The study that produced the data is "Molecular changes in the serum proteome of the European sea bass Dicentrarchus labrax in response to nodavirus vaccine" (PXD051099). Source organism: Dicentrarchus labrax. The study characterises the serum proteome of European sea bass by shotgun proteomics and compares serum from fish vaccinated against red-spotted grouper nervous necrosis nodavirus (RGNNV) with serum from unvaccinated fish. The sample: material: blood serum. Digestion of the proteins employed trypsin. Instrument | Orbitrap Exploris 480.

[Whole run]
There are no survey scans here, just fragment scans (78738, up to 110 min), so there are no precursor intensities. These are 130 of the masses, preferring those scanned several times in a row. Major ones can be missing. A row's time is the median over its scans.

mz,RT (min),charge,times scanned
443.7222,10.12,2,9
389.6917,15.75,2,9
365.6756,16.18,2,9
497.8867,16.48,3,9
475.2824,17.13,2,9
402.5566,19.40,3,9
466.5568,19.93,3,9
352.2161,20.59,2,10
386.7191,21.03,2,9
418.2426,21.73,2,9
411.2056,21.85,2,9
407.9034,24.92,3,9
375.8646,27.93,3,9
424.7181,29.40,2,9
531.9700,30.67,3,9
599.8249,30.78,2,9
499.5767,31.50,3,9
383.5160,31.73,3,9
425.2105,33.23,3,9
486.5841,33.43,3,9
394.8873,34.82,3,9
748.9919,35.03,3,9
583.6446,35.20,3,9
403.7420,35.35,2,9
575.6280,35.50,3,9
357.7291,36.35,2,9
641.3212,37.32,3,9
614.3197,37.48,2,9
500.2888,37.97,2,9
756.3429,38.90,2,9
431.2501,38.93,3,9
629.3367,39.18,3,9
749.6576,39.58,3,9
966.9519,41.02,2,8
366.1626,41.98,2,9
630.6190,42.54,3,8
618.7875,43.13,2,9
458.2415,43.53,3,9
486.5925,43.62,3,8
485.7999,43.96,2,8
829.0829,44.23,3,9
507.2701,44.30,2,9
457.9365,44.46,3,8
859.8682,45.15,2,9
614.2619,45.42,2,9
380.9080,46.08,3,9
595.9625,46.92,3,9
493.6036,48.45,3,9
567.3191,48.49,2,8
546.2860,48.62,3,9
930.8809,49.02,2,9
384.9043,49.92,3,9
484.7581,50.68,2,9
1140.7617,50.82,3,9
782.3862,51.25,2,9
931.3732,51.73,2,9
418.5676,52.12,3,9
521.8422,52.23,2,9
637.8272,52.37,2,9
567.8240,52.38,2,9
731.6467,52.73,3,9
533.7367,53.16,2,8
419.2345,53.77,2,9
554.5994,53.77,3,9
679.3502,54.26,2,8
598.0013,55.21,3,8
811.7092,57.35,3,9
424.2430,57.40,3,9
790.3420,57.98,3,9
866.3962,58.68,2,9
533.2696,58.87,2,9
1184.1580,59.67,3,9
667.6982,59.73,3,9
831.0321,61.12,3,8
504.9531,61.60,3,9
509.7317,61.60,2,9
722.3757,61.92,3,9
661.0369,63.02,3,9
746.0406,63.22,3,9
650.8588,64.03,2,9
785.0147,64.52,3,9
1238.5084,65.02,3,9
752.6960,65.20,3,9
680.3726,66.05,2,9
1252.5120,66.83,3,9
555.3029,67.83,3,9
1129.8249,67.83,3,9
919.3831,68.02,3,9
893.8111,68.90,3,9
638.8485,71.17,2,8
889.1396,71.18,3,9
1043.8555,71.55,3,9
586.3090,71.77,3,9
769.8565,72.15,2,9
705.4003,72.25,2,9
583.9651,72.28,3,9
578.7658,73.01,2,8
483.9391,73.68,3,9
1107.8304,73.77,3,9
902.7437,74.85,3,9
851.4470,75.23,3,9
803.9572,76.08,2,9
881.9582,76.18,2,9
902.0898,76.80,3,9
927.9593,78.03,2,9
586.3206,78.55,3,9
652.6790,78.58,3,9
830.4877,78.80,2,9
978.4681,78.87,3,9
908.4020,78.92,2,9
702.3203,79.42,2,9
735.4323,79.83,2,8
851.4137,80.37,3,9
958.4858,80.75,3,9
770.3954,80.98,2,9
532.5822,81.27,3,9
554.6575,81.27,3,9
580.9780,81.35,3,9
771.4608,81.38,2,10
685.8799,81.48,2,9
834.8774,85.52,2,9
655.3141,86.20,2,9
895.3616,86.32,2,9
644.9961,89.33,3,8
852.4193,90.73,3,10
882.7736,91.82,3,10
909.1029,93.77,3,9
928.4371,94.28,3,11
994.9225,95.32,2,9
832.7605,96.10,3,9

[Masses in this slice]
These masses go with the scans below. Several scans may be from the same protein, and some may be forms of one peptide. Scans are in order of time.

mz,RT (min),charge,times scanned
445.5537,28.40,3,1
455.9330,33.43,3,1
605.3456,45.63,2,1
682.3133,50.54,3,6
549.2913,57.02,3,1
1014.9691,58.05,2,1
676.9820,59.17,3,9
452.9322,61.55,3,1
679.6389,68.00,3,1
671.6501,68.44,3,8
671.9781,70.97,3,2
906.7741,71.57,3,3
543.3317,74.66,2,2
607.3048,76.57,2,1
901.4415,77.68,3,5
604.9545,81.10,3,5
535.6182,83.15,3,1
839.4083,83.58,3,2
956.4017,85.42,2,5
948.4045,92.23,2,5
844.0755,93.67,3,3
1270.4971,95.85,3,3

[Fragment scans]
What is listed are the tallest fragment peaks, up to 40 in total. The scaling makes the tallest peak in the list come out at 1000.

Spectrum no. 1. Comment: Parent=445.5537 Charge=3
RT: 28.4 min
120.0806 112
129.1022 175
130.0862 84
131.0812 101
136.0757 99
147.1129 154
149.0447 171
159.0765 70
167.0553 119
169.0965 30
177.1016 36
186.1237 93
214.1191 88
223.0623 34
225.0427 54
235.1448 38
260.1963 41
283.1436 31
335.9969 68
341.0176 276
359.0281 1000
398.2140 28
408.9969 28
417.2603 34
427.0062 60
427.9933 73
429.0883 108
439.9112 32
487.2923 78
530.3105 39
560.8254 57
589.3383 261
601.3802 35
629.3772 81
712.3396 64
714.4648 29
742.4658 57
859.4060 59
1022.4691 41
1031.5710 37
Sequence: VNVYFNEAHGGK
Reliability: near certain
Alternative assignments: -
Protein: Tubulin beta chain (TUB, E6ZF69)
Annotation: 147.1129: y1; 131.0812: y3++; 398.2140: y4; 712.3396: y7; 859.4060: y8; 1022.4691: y9; 214.1191: b2; 129.1022: y1-H2O; 130.0862: y1-NH3; 186.1237: a2; 120.0806: Imm-F; 136.0757: Imm-Y

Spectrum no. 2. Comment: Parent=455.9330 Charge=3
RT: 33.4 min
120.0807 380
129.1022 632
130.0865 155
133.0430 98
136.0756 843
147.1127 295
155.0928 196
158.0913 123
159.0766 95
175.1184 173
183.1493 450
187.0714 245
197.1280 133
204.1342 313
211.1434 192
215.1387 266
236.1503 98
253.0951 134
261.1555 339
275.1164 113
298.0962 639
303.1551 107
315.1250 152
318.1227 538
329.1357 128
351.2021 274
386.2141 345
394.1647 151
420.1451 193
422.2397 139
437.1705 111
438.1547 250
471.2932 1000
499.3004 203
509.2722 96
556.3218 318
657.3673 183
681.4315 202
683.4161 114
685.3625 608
Sequence: RTQLGEPIPINK
Reliability: near certain
Alternative assignments: -
Protein: Fumarylacetoacetase (fah, A0A8C4E9U9)
Annotation: 147.1127: y1; 261.1555: y2; 471.2932: y4; 236.1503: y4++; 681.4315: y6; 386.2141: b3; 499.3004: b4; 556.3218: b5; 685.3625: b6; 129.1022: y1-H2O; 130.0865: y1-NH3; 657.3673: a6

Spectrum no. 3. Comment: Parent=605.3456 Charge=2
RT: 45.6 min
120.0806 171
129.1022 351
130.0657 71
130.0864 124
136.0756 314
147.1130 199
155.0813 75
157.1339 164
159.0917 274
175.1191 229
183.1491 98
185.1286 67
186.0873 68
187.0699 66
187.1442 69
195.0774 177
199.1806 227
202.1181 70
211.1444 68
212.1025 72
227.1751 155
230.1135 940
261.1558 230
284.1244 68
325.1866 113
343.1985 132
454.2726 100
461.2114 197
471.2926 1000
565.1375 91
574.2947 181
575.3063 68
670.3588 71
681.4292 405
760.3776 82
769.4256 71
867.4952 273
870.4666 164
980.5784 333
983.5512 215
Compared with scan 2, this peptide measures about 156.10 Da lighter. Recurring here: scan 2's y1, y2, y4 and y6. Shifted by that mass: that scan's b3 to 230.1135 (b2 here), b4 to 343.1985 (b3 here).
Sequence: TQLGEPIPINK
Reliability: near certain
Alternative assignments: -
Protein: Fumarylacetoacetase (fah, A0A8C4E9U9)
Annotation: 147.1130: y1; 261.1558: y2; 471.2926: y4; 681.4292: y6; 867.4952: y8; 980.5784: y9; 230.1135: b2; 343.1985: b3; 129.1022: y1-H2O; 130.0864: y1-NH3; 212.1025: b2-H2O; 325.1866: b3-H2O; 202.1181: a2; 183.1491: int. PI-CO; 187.0699: int. GE; 211.1444: int. PI; 284.1244: int. GEP

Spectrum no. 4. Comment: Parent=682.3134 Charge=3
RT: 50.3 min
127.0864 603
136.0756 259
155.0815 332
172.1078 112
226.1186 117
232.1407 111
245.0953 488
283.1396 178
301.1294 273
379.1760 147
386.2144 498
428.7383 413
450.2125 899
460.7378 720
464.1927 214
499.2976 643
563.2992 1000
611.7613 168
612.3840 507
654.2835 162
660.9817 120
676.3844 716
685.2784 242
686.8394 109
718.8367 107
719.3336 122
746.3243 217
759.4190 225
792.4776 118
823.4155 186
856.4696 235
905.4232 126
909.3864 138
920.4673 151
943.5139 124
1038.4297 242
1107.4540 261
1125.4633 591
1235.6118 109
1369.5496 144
Sequence: GPQYYHYESPM(ox)ILAM(ox)GR
Reliability: near certain
Alternative assignments: -
Protein: Hemopexin (hpxb, A0A8C4HWD1)
Annotation: 232.1407: y2; 379.1760: y3; 450.2125: y4; 563.2992: y5; 676.3844: y6; 823.4155: y7; 920.4673: y8; 460.7378: y8++; 718.8367: y12++; 155.0815: b2; 283.1396: b3; 746.3243: b6; 909.3864: b7; 1038.4297: b8; 1125.4633: b9; 611.7613: b10++; 1369.5496: b11; 685.2784: b11++; 386.2144: y4-CH4SO; 499.2976: y5-CH4SO; 612.3840: y6-CH4SO; 759.4190: y7-CH4SO; 856.4696: y8-CH4SO; 428.7383: y8-CH4SO++; 1235.6118: y11-CH4SO; 686.8394: y12-CH4SO++; 1107.4540: b9-H2O; 127.0864: a2; 660.9817: prec-CH4SO+++; 226.1186: int. PQ; 245.0953: int. PM(ox); 301.1294: int. YH; 464.1927: int. YYH; 136.0756: Imm-Y; 719.3336: y12++ isotope

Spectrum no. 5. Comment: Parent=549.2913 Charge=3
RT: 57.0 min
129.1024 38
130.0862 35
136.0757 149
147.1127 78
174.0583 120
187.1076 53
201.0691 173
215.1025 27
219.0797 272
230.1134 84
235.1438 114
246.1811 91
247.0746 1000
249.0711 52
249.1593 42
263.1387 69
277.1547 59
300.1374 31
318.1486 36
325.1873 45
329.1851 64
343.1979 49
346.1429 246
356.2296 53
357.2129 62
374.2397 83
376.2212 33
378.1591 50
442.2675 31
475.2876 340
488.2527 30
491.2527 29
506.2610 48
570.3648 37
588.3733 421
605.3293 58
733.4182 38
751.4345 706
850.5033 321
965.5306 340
Sequence: none found

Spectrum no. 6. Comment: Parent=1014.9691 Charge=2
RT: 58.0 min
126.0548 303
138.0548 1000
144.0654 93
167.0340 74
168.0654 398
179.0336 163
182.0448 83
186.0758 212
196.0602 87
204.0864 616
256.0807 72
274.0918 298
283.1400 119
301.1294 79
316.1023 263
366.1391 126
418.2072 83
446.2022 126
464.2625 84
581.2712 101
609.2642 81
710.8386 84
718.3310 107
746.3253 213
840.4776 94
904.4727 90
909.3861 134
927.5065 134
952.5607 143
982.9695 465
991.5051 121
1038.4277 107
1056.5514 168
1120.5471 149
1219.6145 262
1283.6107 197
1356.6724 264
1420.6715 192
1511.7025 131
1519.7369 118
Sequence: GPQYYHYESPMILAM(ox)GR
Reliability: toss-up
Alternative assignments: GPQYYHYESPM(ox)ILAMGR - toss-up
Protein: Hemopexin (hpxb, A0A8C4HWD1)
Annotation, taking the likeliest candidate: 904.4727: y8; 991.5051: y9; 1120.5471: y10; 1283.6107: y11; 1420.6715: y12; 710.8386: y12++; 283.1400: b3; 446.2022: b4; 609.2642: b5; 746.3253: b6; 909.3861: b7; 1038.4277: b8; 840.4776: y8-CH4SO; 927.5065: y9-CH4SO; 1056.5514: y10-CH4SO; 1219.6145: y11-CH4SO; 1356.6724: y12-CH4SO; 1519.7369: y13-CH4SO; 418.2072: a4; 581.2712: a5; 718.3310: a6; 982.9695: prec-CH4SO++

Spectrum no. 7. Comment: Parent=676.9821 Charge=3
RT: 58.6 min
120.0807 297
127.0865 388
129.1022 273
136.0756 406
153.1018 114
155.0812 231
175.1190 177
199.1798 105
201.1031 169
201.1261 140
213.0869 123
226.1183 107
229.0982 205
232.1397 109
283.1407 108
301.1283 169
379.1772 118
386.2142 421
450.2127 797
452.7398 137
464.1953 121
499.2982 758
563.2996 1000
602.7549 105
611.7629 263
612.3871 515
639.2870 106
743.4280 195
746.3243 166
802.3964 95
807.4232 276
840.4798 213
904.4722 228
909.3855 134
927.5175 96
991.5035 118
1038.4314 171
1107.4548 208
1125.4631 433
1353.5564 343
Relative to scan 4, this peptide measures about 15.99 Da lighter. Shared peaks include scan 4's b7, b8, b9, b10++, y2, y3, y4 and y5. Shifted by that mass, divided by the ion's charge: that scan's b11 to 1353.5564, y7 to 807.4232, y8 to 904.4722, y8++ to 452.7398.
Sequence: GPQYYHYESPMILAM(ox)GR
Reliability: near certain
Alternative assignments: -
Protein: Hemopexin (hpxb, A0A8C4HWD1)
Annotation: 175.1190: y1; 232.1397: y2; 379.1772: y3; 450.2127: y4; 563.2996: y5; 807.4232: y7; 904.4722: y8; 452.7398: y8++; 991.5035: y9; 155.0812: b2; 283.1407: b3; 746.3243: b6; 909.3855: b7; 1038.4314: b8; 1125.4631: b9; 611.7629: b10++; 1353.5564: b11; 386.2142: y4-CH4SO; 499.2982: y5-CH4SO; 612.3871: y6-CH4SO; 743.4280: y7-CH4SO; 840.4798: y8-CH4SO; 1107.4548: b9-H2O; 602.7549: b10-H2O++; 127.0865: a2; 226.1183: int. PQ; 229.0982: int. PM; 301.1283: int. YH; 464.1953: int. YYH; 136.0756: Imm-Y

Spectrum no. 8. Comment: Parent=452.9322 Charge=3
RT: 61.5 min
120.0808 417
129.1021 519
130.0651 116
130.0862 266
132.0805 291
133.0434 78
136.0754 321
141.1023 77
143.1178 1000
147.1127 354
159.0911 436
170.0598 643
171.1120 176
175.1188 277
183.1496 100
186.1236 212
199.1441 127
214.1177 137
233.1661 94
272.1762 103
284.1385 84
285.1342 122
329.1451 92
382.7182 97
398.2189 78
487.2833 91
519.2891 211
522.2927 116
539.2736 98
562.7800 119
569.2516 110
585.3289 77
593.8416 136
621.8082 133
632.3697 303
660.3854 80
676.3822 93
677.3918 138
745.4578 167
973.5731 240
Sequence: GLNVDLLLTKDR
Reliability: near certain
Alternative assignments: -
Protein: Inter-alpha-trypsin inhibitor heavy chain H3 (ITIH3, E6ZFW4)
Annotation: 175.1188: y1; 519.2891: y4; 632.3697: y5; 745.4578: y6; 973.5731: y8; 487.2833: y8++; 593.8416: y10++; 171.1120: b2; 585.3289: y10-NH3++; 143.1178: a2; 329.1451: int. NVD

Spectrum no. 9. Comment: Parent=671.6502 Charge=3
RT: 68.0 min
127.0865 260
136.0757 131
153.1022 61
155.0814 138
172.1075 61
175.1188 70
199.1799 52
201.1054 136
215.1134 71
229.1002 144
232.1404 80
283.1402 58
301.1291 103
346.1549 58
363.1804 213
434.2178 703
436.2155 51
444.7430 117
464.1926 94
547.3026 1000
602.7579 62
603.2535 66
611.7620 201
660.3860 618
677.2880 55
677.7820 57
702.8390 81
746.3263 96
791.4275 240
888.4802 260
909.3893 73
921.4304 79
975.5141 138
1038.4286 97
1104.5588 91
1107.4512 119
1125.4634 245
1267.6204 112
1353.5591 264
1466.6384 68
Relative to scan 7, the neutral mass is about 16.00 Da lighter. Shared peaks include that scan's b6, b7, b8, b9, b10++, b11, y1 and y2. Shifted by that mass: scan 7's y3 to 363.1804, y4 to 434.2178, y5 to 547.3026, y7 to 791.4275, y8 to 888.4802.
Sequence: GPQYYHYESPMILAMGR
Reliability: near certain
Alternative assignments: -
Protein: Hemopexin (hpxb, A0A8C4HWD1)
Annotation: 175.1188: y1; 232.1404: y2; 363.1804: y3; 434.2178: y4; 547.3026: y5; 660.3860: y6; 791.4275: y7; 888.4802: y8; 444.7430: y8++; 975.5141: y9; 1104.5588: y10; 1267.6204: y11; 702.8390: y12++; 155.0814: b2; 283.1402: b3; 746.3263: b6; 909.3893: b7; 1038.4286: b8; 1125.4634: b9; 611.7620: b10++; 1353.5591: b11; 677.2880: b11++; 1466.6384: b12; 215.1134: y2-NH3; 346.1549: y3-NH3; 1107.4512: b9-H2O; 602.7579: b10-H2O++; 603.2535: b10-NH3++; 127.0865: a2; 201.1054: int. PM-CO; 229.1002: int. PM; 301.1291: int. YH; 464.1926: int. YYH; 136.0757: Imm-Y

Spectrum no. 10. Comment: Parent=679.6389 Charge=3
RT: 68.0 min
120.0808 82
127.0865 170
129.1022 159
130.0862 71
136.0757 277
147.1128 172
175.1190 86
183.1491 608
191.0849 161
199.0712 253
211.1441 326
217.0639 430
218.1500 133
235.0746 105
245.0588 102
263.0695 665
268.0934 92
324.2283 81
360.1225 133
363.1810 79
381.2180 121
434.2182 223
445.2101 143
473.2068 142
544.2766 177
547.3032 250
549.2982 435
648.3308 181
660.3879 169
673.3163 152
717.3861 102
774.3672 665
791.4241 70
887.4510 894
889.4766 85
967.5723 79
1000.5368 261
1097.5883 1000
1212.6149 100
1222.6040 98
Sequence: GPQYYHYESPMILAMGR plus an aluminium ion in place of three protons (+23.958 Da), site not determined
Reliability: toss-up
Alternative assignments: -
Protein: Hemopexin (hpxb, A0A8C4HWD1), if the peptide is right
Annotation: 175.1190: y1; 363.1810: y3; 434.2182: y4; 547.3032: y5; 660.3879: y6; 791.4241: y7; 127.0865: a2; 136.0757: Imm-Y

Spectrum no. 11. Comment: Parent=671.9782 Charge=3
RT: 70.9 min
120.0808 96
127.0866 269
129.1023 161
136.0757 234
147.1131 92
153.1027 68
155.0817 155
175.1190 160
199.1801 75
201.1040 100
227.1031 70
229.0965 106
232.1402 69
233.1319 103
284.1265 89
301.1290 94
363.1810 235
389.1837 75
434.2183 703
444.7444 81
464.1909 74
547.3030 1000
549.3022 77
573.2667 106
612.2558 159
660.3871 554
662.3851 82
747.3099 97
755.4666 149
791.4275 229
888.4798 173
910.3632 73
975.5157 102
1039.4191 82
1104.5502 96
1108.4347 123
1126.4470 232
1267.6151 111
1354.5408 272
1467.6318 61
Compared with scan 9, the neutral mass is about 0.98 Da heavier. Recurring here: that scan's y5, y6, y7, y8, y8++, y9, y10 and y11. Moved by the same mass, divided by the ion's charge: scan 9's b3 to 284.1265, b6 to 747.3099, b8 to 1039.4191, b9 to 1126.4470, b10++ to 612.2558.
Sequence: GPQ(deam)YYHYESPMILAMGR
Reliability: near certain
Alternative assignments: -
Protein: Hemopexin (hpxb, A0A8C4HWD1)
Annotation: 175.1190: y1; 232.1402: y2; 363.1810: y3; 434.2183: y4; 547.3030: y5; 660.3871: y6; 791.4275: y7; 888.4798: y8; 444.7444: y8++; 975.5157: y9; 1104.5502: y10; 1267.6151: y11; 155.0817: b2; 284.1265: b3; 747.3099: b6; 1039.4191: b8; 1126.4470: b9; 612.2558: b10++; 1354.5408: b11; 1467.6318: b12; 1108.4347: b9-H2O; 127.0866: a2; 227.1031: int. PQ(deam); 301.1290: int. YH; 464.1909: int. YYH; 136.0757: Imm-Y

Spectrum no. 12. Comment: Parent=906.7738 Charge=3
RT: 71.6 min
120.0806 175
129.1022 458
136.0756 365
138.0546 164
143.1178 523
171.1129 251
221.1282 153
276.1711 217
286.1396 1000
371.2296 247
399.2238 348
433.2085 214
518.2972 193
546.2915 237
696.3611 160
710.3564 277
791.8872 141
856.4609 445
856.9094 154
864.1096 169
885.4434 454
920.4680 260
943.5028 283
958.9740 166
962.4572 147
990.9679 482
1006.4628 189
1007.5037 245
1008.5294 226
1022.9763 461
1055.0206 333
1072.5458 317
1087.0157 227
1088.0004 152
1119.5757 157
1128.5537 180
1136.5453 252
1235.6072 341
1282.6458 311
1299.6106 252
Sequence: GIDLFKGPQYYHYESPM(ox)ILAM(ox)GR
Reliability: near certain
Alternative assignments: -
Protein: Hemopexin (hpxb, A0A8C4HWD1)
Annotation: 920.4680: y8; 1007.5037: y9; 1136.5453: y10; 1299.6106: y11; 1087.0157: y18++; 171.1129: b2; 286.1396: b3; 399.2238: b4; 546.2915: b5; 1119.5757: b10; 1282.6458: b11; 710.3564: b12++; 791.8872: b13++; 943.5028: y9-CH4SO; 1072.5458: y10-CH4SO; 1235.6072: y11-CH4SO; 1055.0206: y18-CH4SO++; 143.1178: a2; 371.2296: a4; 518.2972: a5; 885.4434: prec-CH4SO+++; 276.1711: int. FK; 120.0806: Imm-F; 136.0756: Imm-Y

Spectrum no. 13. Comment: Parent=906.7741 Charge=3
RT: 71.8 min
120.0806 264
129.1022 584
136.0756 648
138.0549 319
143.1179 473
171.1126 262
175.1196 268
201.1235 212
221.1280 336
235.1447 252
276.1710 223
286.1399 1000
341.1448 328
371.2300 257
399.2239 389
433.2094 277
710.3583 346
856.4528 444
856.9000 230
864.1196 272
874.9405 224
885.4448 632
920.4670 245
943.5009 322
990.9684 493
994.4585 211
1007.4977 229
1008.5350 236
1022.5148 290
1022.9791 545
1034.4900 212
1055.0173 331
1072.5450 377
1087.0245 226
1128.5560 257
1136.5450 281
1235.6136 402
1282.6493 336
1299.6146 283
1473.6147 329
The same precursor as scan 12 and at about the same time. Shared peaks include scan 12's b4, b11, b12++, y8, y9, y10, y11 and y18++.
Sequence: GIDLFKGPQYYHYESPM(ox)ILAM(ox)GR
Reliability: near certain
Alternative assignments: -
Protein: Hemopexin (hpxb, A0A8C4HWD1)
Annotation: 175.1196: y1; 920.4670: y8; 1007.4977: y9; 1136.5450: y10; 1299.6146: y11; 994.4585: y16++; 1022.9791: y17++; 1087.0245: y18++; 171.1126: b2; 286.1399: b3; 399.2239: b4; 1282.6493: b11; 710.3583: b12++; 943.5009: y9-CH4SO; 1072.5450: y10-CH4SO; 1235.6136: y11-CH4SO; 990.9684: y17-CH4SO++; 1055.0173: y18-CH4SO++; 143.1179: a2; 371.2300: a4; 885.4448: prec-CH4SO+++; 276.1710: int. FK; 120.0806: Imm-F; 136.0756: Imm-Y

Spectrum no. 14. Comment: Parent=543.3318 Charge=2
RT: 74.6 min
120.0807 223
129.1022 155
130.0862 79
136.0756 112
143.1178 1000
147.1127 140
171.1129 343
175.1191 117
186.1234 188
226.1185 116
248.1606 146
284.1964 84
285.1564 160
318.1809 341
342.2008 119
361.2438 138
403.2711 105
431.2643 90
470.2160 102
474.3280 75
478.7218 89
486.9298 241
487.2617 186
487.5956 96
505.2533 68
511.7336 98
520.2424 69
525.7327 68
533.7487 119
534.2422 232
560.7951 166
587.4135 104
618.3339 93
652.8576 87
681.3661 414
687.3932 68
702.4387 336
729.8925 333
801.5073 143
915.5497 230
Against scan 8, this peptide measures about 271.13 Da lighter. The peaks in common include that scan's b2. Moved by the same mass: that scan's y4 to 248.1606 (y2 here), y5 to 361.2438 (y3 here), y6 to 474.3280 (y4 here), y8 to 702.4387 (y6 here).
Sequence: GLNVDLLLTK
Reliability: near certain
Alternative assignments: -
Protein: Inter-alpha-trypsin inhibitor heavy chain H3 (ITIH3, E6ZFW4)
Annotation: 147.1127: y1; 248.1606: y2; 361.2438: y3; 474.3280: y4; 587.4135: y5; 702.4387: y6; 801.5073: y7; 915.5497: y8; 171.1129: b2; 285.1564: b3; 129.1022: y1-H2O; 130.0862: y1-NH3; 143.1178: a2; 342.2008: int. DLL

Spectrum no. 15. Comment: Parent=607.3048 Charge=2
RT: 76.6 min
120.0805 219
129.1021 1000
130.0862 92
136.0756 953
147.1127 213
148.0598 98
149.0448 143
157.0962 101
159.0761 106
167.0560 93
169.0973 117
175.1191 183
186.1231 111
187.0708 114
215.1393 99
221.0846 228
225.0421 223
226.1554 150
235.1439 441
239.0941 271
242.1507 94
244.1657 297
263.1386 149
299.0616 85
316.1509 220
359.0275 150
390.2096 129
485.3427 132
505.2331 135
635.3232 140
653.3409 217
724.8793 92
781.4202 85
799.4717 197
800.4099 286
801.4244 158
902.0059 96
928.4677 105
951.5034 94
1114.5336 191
Sequence: VGEQFSLMFR
Reliability: near certain
Alternative assignments: -
Protein: Tubulin beta chain (TUB, E6ZF69)
Annotation: 175.1191: y1; 653.3409: y5; 800.4099: y6; 928.4677: y7; 1114.5336: y9; 157.0962: b2; 129.1021: a2; 120.0805: Imm-F

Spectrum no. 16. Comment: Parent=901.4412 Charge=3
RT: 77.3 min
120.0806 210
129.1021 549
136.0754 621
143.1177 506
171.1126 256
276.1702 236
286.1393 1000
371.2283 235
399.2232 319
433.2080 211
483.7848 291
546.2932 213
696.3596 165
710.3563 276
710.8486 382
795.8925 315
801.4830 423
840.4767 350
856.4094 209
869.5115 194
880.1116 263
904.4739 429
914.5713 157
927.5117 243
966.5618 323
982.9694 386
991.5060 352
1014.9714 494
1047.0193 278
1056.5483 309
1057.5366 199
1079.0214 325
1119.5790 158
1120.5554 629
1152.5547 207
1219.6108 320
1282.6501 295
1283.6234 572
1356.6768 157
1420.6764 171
Compared with scan 12, the neutral mass is about 16.00 Da lighter. The peaks in common include scan 12's b2, b3, b4, b5, b10, b11 and b12++. Shifted by that mass, divided by the ion's charge: scan 12's y8 to 904.4739, y9 to 991.5060, y10 to 1120.5554, y11 to 1283.6234, y18++ to 1079.0214.
Sequence: GIDLFKGPQYYHYESPMILAM(ox)GR
Reliability: toss-up
Alternative assignments: GIDLFKGPQYYHYESPM(ox)ILAMGR - toss-up
Protein: Hemopexin (hpxb, A0A8C4HWD1)
Annotation, taking the likeliest candidate: 904.4739: y8; 991.5060: y9; 1120.5554: y10; 1283.6234: y11; 1420.6764: y12; 710.8486: y12++; 1014.9714: y17++; 1079.0214: y18++; 1152.5547: y19++; 171.1126: b2; 286.1393: b3; 399.2232: b4; 546.2932: b5; 1119.5790: b10; 1282.6501: b11; 710.3563: b12++; 856.4094: b14++; 840.4767: y8-CH4SO; 927.5117: y9-CH4SO; 1056.5483: y10-CH4SO; 1219.6108: y11-CH4SO; 1356.6768: y12-CH4SO; 982.9694: y17-CH4SO++; 1047.0193: y18-CH4SO++; 143.1177: a2; 371.2283: a4; 880.1116: prec-CH4SO+++; 276.1702: int. FK; 120.0806: Imm-F; 136.0754: Imm-Y

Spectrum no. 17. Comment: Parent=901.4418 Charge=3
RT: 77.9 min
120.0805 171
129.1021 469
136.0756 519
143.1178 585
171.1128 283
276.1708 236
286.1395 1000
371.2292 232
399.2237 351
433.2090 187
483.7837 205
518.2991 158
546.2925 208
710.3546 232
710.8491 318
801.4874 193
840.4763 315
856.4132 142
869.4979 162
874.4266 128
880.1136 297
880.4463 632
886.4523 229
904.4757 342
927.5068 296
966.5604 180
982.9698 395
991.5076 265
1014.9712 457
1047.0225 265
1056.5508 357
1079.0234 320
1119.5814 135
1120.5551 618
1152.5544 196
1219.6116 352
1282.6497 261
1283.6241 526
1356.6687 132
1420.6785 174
Relative to scan 12, this peptide measures about 16.00 Da lighter. Shared peaks include scan 12's b2, b3, b4, b5, b10, b11 and b12++. Moved by the same mass, divided by the ion's charge: scan 12's y8 to 904.4757, y9 to 991.5076, y10 to 1120.5551, y11 to 1283.6241, y18++ to 1079.0234.
Sequence: GIDLFKGPQYYHYESPMILAM(ox)GR
Reliability: toss-up
Alternative assignments: GIDLFKGPQYYHYESPM(ox)ILAMGR - toss-up
Protein: Hemopexin (hpxb, A0A8C4HWD1)
Annotation, taking the likeliest candidate: 904.4757: y8; 991.5076: y9; 1120.5551: y10; 1283.6241: y11; 1420.6785: y12; 710.8491: y12++; 1014.9712: y17++; 1079.0234: y18++; 1152.5544: y19++; 171.1128: b2; 286.1395: b3; 399.2237: b4; 546.2925: b5; 1119.5814: b10; 1282.6497: b11; 710.3546: b12++; 856.4132: b14++; 840.4763: y8-CH4SO; 927.5068: y9-CH4SO; 1056.5508: y10-CH4SO; 1219.6116: y11-CH4SO; 1356.6687: y12-CH4SO; 982.9698: y17-CH4SO++; 1047.0225: y18-CH4SO++; 143.1178: a2; 371.2292: a4; 518.2991: a5; 880.1136: prec-CH4SO+++; 276.1708: int. FK; 120.0805: Imm-F; 136.0756: Imm-Y; 880.4463: prec-CH4SO+++ isotope

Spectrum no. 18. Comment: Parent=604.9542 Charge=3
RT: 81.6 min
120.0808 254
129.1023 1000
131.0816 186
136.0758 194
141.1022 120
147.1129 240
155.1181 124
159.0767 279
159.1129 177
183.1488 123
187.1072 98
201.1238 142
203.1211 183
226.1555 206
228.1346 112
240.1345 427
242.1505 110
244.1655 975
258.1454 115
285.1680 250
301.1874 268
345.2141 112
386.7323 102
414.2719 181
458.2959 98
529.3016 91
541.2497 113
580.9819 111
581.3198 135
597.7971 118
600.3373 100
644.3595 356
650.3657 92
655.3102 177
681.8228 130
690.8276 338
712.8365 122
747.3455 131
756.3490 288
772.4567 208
Sequence: no reliable match

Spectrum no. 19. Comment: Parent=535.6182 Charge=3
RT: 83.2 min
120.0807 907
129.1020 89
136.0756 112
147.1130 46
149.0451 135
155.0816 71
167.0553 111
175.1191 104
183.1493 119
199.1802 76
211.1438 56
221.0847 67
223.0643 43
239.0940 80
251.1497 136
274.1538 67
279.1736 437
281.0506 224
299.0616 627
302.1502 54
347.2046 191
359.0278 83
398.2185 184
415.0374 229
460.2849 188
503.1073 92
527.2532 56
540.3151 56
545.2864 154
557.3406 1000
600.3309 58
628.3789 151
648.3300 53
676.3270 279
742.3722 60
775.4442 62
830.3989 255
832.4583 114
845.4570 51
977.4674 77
Sequence: LHFFMPGFAPLTAR
Reliability: near certain
Alternative assignments: -
Protein: Tubulin beta chain (TUB, E6ZF69)
Annotation: 175.1191: y1; 347.2046: y3; 460.2849: y4; 557.3406: y5; 279.1736: y5++; 628.3789: y6; 775.4442: y7; 832.4583: y8; 251.1497: b2; 398.2185: b3; 545.2864: b4; 676.3270: b5; 830.3989: b7; 977.4674: b8; 540.3151: y5-NH3; 648.3300: a5; 155.0816: int. PG; 183.1493: int. PL-CO; 211.1438: int. PL; 302.1502: int. PGF; 120.0807: Imm-F

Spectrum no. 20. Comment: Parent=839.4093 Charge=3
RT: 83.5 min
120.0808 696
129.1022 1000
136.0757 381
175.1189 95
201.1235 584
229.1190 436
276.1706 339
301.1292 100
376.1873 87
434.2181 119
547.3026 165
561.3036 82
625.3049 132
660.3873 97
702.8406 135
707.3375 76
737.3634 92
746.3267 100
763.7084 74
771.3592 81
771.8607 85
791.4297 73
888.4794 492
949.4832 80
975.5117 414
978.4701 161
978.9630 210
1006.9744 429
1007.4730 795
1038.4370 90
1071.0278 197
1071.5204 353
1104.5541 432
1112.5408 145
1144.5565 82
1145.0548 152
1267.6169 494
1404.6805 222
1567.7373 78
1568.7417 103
Compared with scan 9, the neutral mass is about 503.28 Da heavier. Shared peaks include that scan's y5, y6, y7, y8, y9, y10, y11 and y12++.
Sequence: DLFKGPQYYHYESPMILAMGR
Reliability: near certain
Alternative assignments: -
Protein: Hemopexin (hpxb, A0A8C4HWD1)
Annotation: 175.1189: y1; 434.2181: y4; 547.3026: y5; 660.3873: y6; 791.4297: y7; 888.4794: y8; 975.5117: y9; 1104.5541: y10; 1267.6169: y11; 1404.6805: y12; 702.8406: y12++; 1567.7373: y13; 978.4701: y16++; 1006.9744: y17++; 1071.0278: y18++; 1144.5565: y19++; 229.1190: b2; 376.1873: b3; 561.3036: b5; 949.4832: b8; 1112.5408: b9; 625.3049: b10++; 771.3592: b12++; 201.1235: a2; 276.1706: int. FK; 301.1292: int. YH; 120.0808: Imm-F; 136.0757: Imm-Y; 771.8607: b12++ isotope; 978.9630: y16++ isotope; 1007.4730: y17++ isotope; 1071.5204: y18++ isotope; 1145.0548: y19++ isotope; 1568.7417: y13 isotope

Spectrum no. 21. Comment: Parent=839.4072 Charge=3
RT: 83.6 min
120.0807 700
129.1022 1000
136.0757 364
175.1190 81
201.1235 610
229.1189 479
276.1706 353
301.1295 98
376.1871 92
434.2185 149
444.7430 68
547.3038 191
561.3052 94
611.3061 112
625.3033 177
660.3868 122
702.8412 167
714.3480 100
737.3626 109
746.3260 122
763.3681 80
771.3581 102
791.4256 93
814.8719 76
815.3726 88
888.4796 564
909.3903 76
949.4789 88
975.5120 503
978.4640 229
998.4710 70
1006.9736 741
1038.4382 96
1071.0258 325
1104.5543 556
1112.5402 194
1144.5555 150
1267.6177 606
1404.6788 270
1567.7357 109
Same precursor as scan 20 and at about the same time. Recurring here: that scan's y11, y12, y12++, y13, y16++, y17++, y18++ and y19++.
Sequence: DLFKGPQYYHYESPMILAMGR
Reliability: near certain
Alternative assignments: -
Protein: Hemopexin (hpxb, A0A8C4HWD1)
Annotation: 175.1190: y1; 434.2185: y4; 547.3038: y5; 660.3868: y6; 791.4256: y7; 888.4796: y8; 444.7430: y8++; 975.5120: y9; 1104.5543: y10; 1267.6177: y11; 1404.6788: y12; 702.8412: y12++; 1567.7357: y13; 978.4640: y16++; 1006.9736: y17++; 1071.0258: y18++; 714.3480: y18+++; 1144.5555: y19++; 763.3681: y19+++; 229.1189: b2; 376.1871: b3; 561.3052: b5; 949.4789: b8; 1112.5402: b9; 625.3033: b10++; 771.3581: b12++; 814.8719: b13++; 201.1235: a2; 276.1706: int. FK; 301.1295: int. YH; 120.0807: Imm-F; 136.0757: Imm-Y; 815.3726: b13++ isotope

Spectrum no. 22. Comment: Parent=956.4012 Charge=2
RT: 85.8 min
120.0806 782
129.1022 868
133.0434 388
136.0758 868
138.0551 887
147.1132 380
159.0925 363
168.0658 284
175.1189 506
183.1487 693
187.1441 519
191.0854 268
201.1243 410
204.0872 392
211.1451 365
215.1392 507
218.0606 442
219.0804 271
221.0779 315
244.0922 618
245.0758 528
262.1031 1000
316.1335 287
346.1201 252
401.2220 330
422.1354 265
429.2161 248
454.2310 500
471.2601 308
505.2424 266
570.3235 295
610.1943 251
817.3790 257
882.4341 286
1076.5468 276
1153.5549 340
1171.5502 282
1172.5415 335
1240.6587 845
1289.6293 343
Sequence: M(ox)APLPENITSTMMGC(cam)QD
Reliability: near certain
Alternative assignments: -
Protein: Hemopexin (hpxb, A0A8C4HWD1)
Annotation: 262.1031: y2; 422.1354: y3; 610.1943: y5; 219.0804: b2; 316.1335: b3; 429.2161: b4; 882.4341: b8; 1171.5502: b11; 244.0922: y2-H2O; 245.0758: y2-NH3; 1153.5549: b11-H2O; 191.0854: a2; 401.2220: a4; 346.1201: int. GC(cam)Q; 454.2310: int. LPEN; 133.0434: Imm-C(cam)

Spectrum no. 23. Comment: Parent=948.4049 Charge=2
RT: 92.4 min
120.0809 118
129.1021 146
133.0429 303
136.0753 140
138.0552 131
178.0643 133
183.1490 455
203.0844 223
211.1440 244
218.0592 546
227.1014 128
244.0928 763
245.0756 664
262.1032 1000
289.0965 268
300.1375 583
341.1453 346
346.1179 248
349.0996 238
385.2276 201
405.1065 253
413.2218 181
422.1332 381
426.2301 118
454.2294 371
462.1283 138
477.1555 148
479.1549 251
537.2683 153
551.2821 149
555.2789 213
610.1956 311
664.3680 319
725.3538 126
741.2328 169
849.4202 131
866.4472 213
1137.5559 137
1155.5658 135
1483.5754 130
Against scan 22, the neutral mass is about 15.99 Da lighter. Shared peaks include scan 22's y2, y3 and y5. Moved by the same mass: scan 22's b2 to 203.0844, b3 to 300.1375, b4 to 413.2218, b8 to 866.4472, b11 to 1155.5658.
Sequence: MAPLPENITSTMMGC(cam)QD
Reliability: near certain
Alternative assignments: -
Protein: Hemopexin (hpxb, A0A8C4HWD1)
Annotation: 262.1032: y2; 422.1332: y3; 479.1549: y4; 610.1956: y5; 741.2328: y6; 1483.5754: y13; 203.0844: b2; 300.1375: b3; 413.2218: b4; 866.4472: b8; 1155.5658: b11; 244.0928: y2-H2O; 245.0756: y2-NH3; 405.1065: y3-NH3; 462.1283: y4-NH3; 849.4202: b8-NH3; 1137.5559: b11-H2O; 385.2276: a4; 183.1490: int. PL-CO; 211.1440: int. PL; 218.0592: int. GC(cam); 227.1014: int. PE; 289.0965: int. C(cam)Q; 341.1453: int. PEN; 346.1179: int. GC(cam)Q; 349.0996: int. MGC(cam); 454.2294: int. LPEN; 477.1555: int. MGC(cam)Q; 551.2821: int. PLPEN; 555.2789: int. PENIT; 664.3680: int. PLPENI; 133.0429: Imm-C(cam)

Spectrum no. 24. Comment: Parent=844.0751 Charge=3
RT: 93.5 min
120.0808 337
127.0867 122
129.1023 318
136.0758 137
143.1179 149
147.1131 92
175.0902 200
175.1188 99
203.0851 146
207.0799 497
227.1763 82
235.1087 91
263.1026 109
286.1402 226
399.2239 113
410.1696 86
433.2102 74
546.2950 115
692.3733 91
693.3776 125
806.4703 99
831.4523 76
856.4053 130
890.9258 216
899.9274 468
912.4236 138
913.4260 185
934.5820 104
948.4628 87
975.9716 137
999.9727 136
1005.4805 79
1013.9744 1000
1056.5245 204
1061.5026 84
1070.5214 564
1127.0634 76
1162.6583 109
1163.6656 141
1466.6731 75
Compared with scan 12, the neutral mass is about 188.10 Da lighter. Recurring here: scan 12's b3, b4 and b5. Shifted by that mass: scan 12's y10 to 948.4628 (y9 here).
Sequence: GIDLFKGPQYYHYESPMILAMG
Reliability: very likely
Alternative assignments: -
Protein: Hemopexin (hpxb, A0A8C4HWD1)
Annotation: 207.0799: y2; 948.4628: y9; 286.1402: b3; 399.2239: b4; 546.2950: b5; 856.4053: b14++; 899.9274: b15++; 1013.9744: b17++; 1070.5214: b18++; 1127.0634: b19++; 890.9258: b15-H2O++; 1061.5026: b18-H2O++; 143.1179: a2; 175.0902: int. AM-CO; 203.0851: int. AM; 227.1763: int. IL; 120.0808: Imm-F; 136.0758: Imm-Y

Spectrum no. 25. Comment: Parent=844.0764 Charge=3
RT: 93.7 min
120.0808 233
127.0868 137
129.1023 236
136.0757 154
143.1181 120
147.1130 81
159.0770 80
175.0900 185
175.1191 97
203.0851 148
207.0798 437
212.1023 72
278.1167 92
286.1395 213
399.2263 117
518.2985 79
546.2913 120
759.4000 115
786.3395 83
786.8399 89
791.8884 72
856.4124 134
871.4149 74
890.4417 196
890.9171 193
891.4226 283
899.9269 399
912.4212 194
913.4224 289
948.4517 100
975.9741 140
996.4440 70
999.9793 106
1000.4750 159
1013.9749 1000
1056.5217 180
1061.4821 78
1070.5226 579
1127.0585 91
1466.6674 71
Same precursor as scan 24 and at about the same time. Shared peaks include that scan's b5, b14++, b15++, b17++, b18++, b19++, y2 and y9.
Sequence: GIDLFKGPQYYHYESPMILAMG
Reliability: very likely
Alternative assignments: -
Protein: Hemopexin (hpxb, A0A8C4HWD1)
Annotation: 207.0798: y2; 278.1167: y3; 948.4517: y9; 286.1395: b3; 399.2263: b4; 546.2913: b5; 791.8884: b13++; 856.4124: b14++; 899.9269: b15++; 1013.9749: b17++; 1070.5226: b18++; 1127.0585: b19++; 890.9171: b15-H2O++; 891.4226: b15-NH3++; 143.1181: a2; 518.2985: a5; 175.0900: int. AM-CO; 203.0851: int. AM; 120.0808: Imm-F; 136.0757: Imm-Y

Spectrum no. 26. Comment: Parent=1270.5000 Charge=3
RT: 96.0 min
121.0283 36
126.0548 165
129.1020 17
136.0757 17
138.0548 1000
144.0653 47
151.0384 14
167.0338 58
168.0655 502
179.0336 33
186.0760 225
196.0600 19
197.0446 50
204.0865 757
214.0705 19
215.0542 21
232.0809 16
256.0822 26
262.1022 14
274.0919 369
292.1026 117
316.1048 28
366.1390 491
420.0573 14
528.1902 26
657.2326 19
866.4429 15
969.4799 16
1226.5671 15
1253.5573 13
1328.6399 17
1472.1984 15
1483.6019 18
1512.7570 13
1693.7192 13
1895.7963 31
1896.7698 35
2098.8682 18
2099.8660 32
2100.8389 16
Sequence: MAPLPEN(HexNAc4Hex5NeuAc1)ITSTMMGC(cam)QD
Reliability: very likely
Alternative assignments: -
Protein: Hemopexin (hpxb, A0A8C4HWD1)
Annotation: 262.1022: y2; 1483.6019: y13; 1693.7192: y15; 866.4429: b8; 138.0548: oxonium HexNAc fragment; 144.0653: oxonium HexNAc fragment; 168.0655: oxonium HexNAc-2H2O; 186.0760: oxonium HexNAc-H2O; 204.0865: oxonium HexNAc; 274.0919: oxonium NeuAc-H2O; 292.1026: oxonium NeuAc; 366.1390: oxonium HexHexNAc; 528.1902: oxonium Hex2HexNAc; 657.2326: oxonium HexHexNAcNeuAc; 1895.7963: Y0; 2098.8682: Y1; 2099.8660: Y1 isotope

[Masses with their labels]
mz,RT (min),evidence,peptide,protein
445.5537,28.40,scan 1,VNVYFNEAHGGK,TUB
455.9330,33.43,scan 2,RTQLGEPIPINK,fah
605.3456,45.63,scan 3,TQLGEPIPINK,fah
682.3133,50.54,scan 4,GPQYYHYESPM(ox)ILAM(ox)GR,hpxb
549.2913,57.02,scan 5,not assigned,-
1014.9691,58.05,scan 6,GPQYYHYESPMILAM(ox)GR (site uncertain),hpxb
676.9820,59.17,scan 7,GPQYYHYESPMILAM(ox)GR,hpxb
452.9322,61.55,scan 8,GLNVDLLLTKDR,ITIH3
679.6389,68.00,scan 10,"GPQYYHYESPMILAMGR, carrying an aluminium ion in place of three protons (+23.958 Da) at an undetermined site (only a guess)","hpxb, if the peptide is right"
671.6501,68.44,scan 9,GPQYYHYESPMILAMGR,hpxb
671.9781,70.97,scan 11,GPQ(deam)YYHYESPMILAMGR,hpxb
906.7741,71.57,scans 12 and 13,GIDLFKGPQYYHYESPM(ox)ILAM(ox)GR,hpxb
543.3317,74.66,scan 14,GLNVDLLLTK,ITIH3
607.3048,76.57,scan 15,VGEQFSLMFR,TUB
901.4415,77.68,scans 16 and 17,GIDLFKGPQYYHYESPMILAM(ox)GR (site uncertain),hpxb
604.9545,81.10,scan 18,not assigned,-
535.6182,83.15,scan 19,LHFFMPGFAPLTAR,TUB
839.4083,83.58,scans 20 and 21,DLFKGPQYYHYESPMILAMGR,hpxb
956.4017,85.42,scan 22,M(ox)APLPENITSTMMGC(cam)QD,hpxb
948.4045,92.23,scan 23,MAPLPENITSTMMGC(cam)QD,hpxb
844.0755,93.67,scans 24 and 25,GIDLFKGPQYYHYESPMILAMG,hpxb
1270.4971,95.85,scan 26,MAPLPEN(HexNAc4Hex5NeuAc1)ITSTMMGC(cam)QD,hpxb

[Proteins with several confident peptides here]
- Scans 1, 15 and 19: 3 peptides of Tubulin beta chain (TUB, E6ZF69). These scans cover residues 47-58, 263-276 and 381-390 of its 471 residues.
- Scans 2 and 3: 2 peptides of Fumarylacetoacetase (fah, A0A8C4E9U9). These scans cover residues 229-240 of its 438 residues.
- Scans 4, 6, 7, 9, 11, 12, 13, 16, 17, 20, 21, 22, 23, 24, 25 and 26: 5 peptides of Hemopexin (hpxb, A0A8C4HWD1). These scans cover residues 410-449 of its 449 residues. Scan 10 may belong here too.
- Scans 8 and 14: 2 peptides of Inter-alpha-trypsin inhibitor heavy chain H3 (ITIH3, E6ZFW4). These scans cover residues 694-705 of its 836 residues.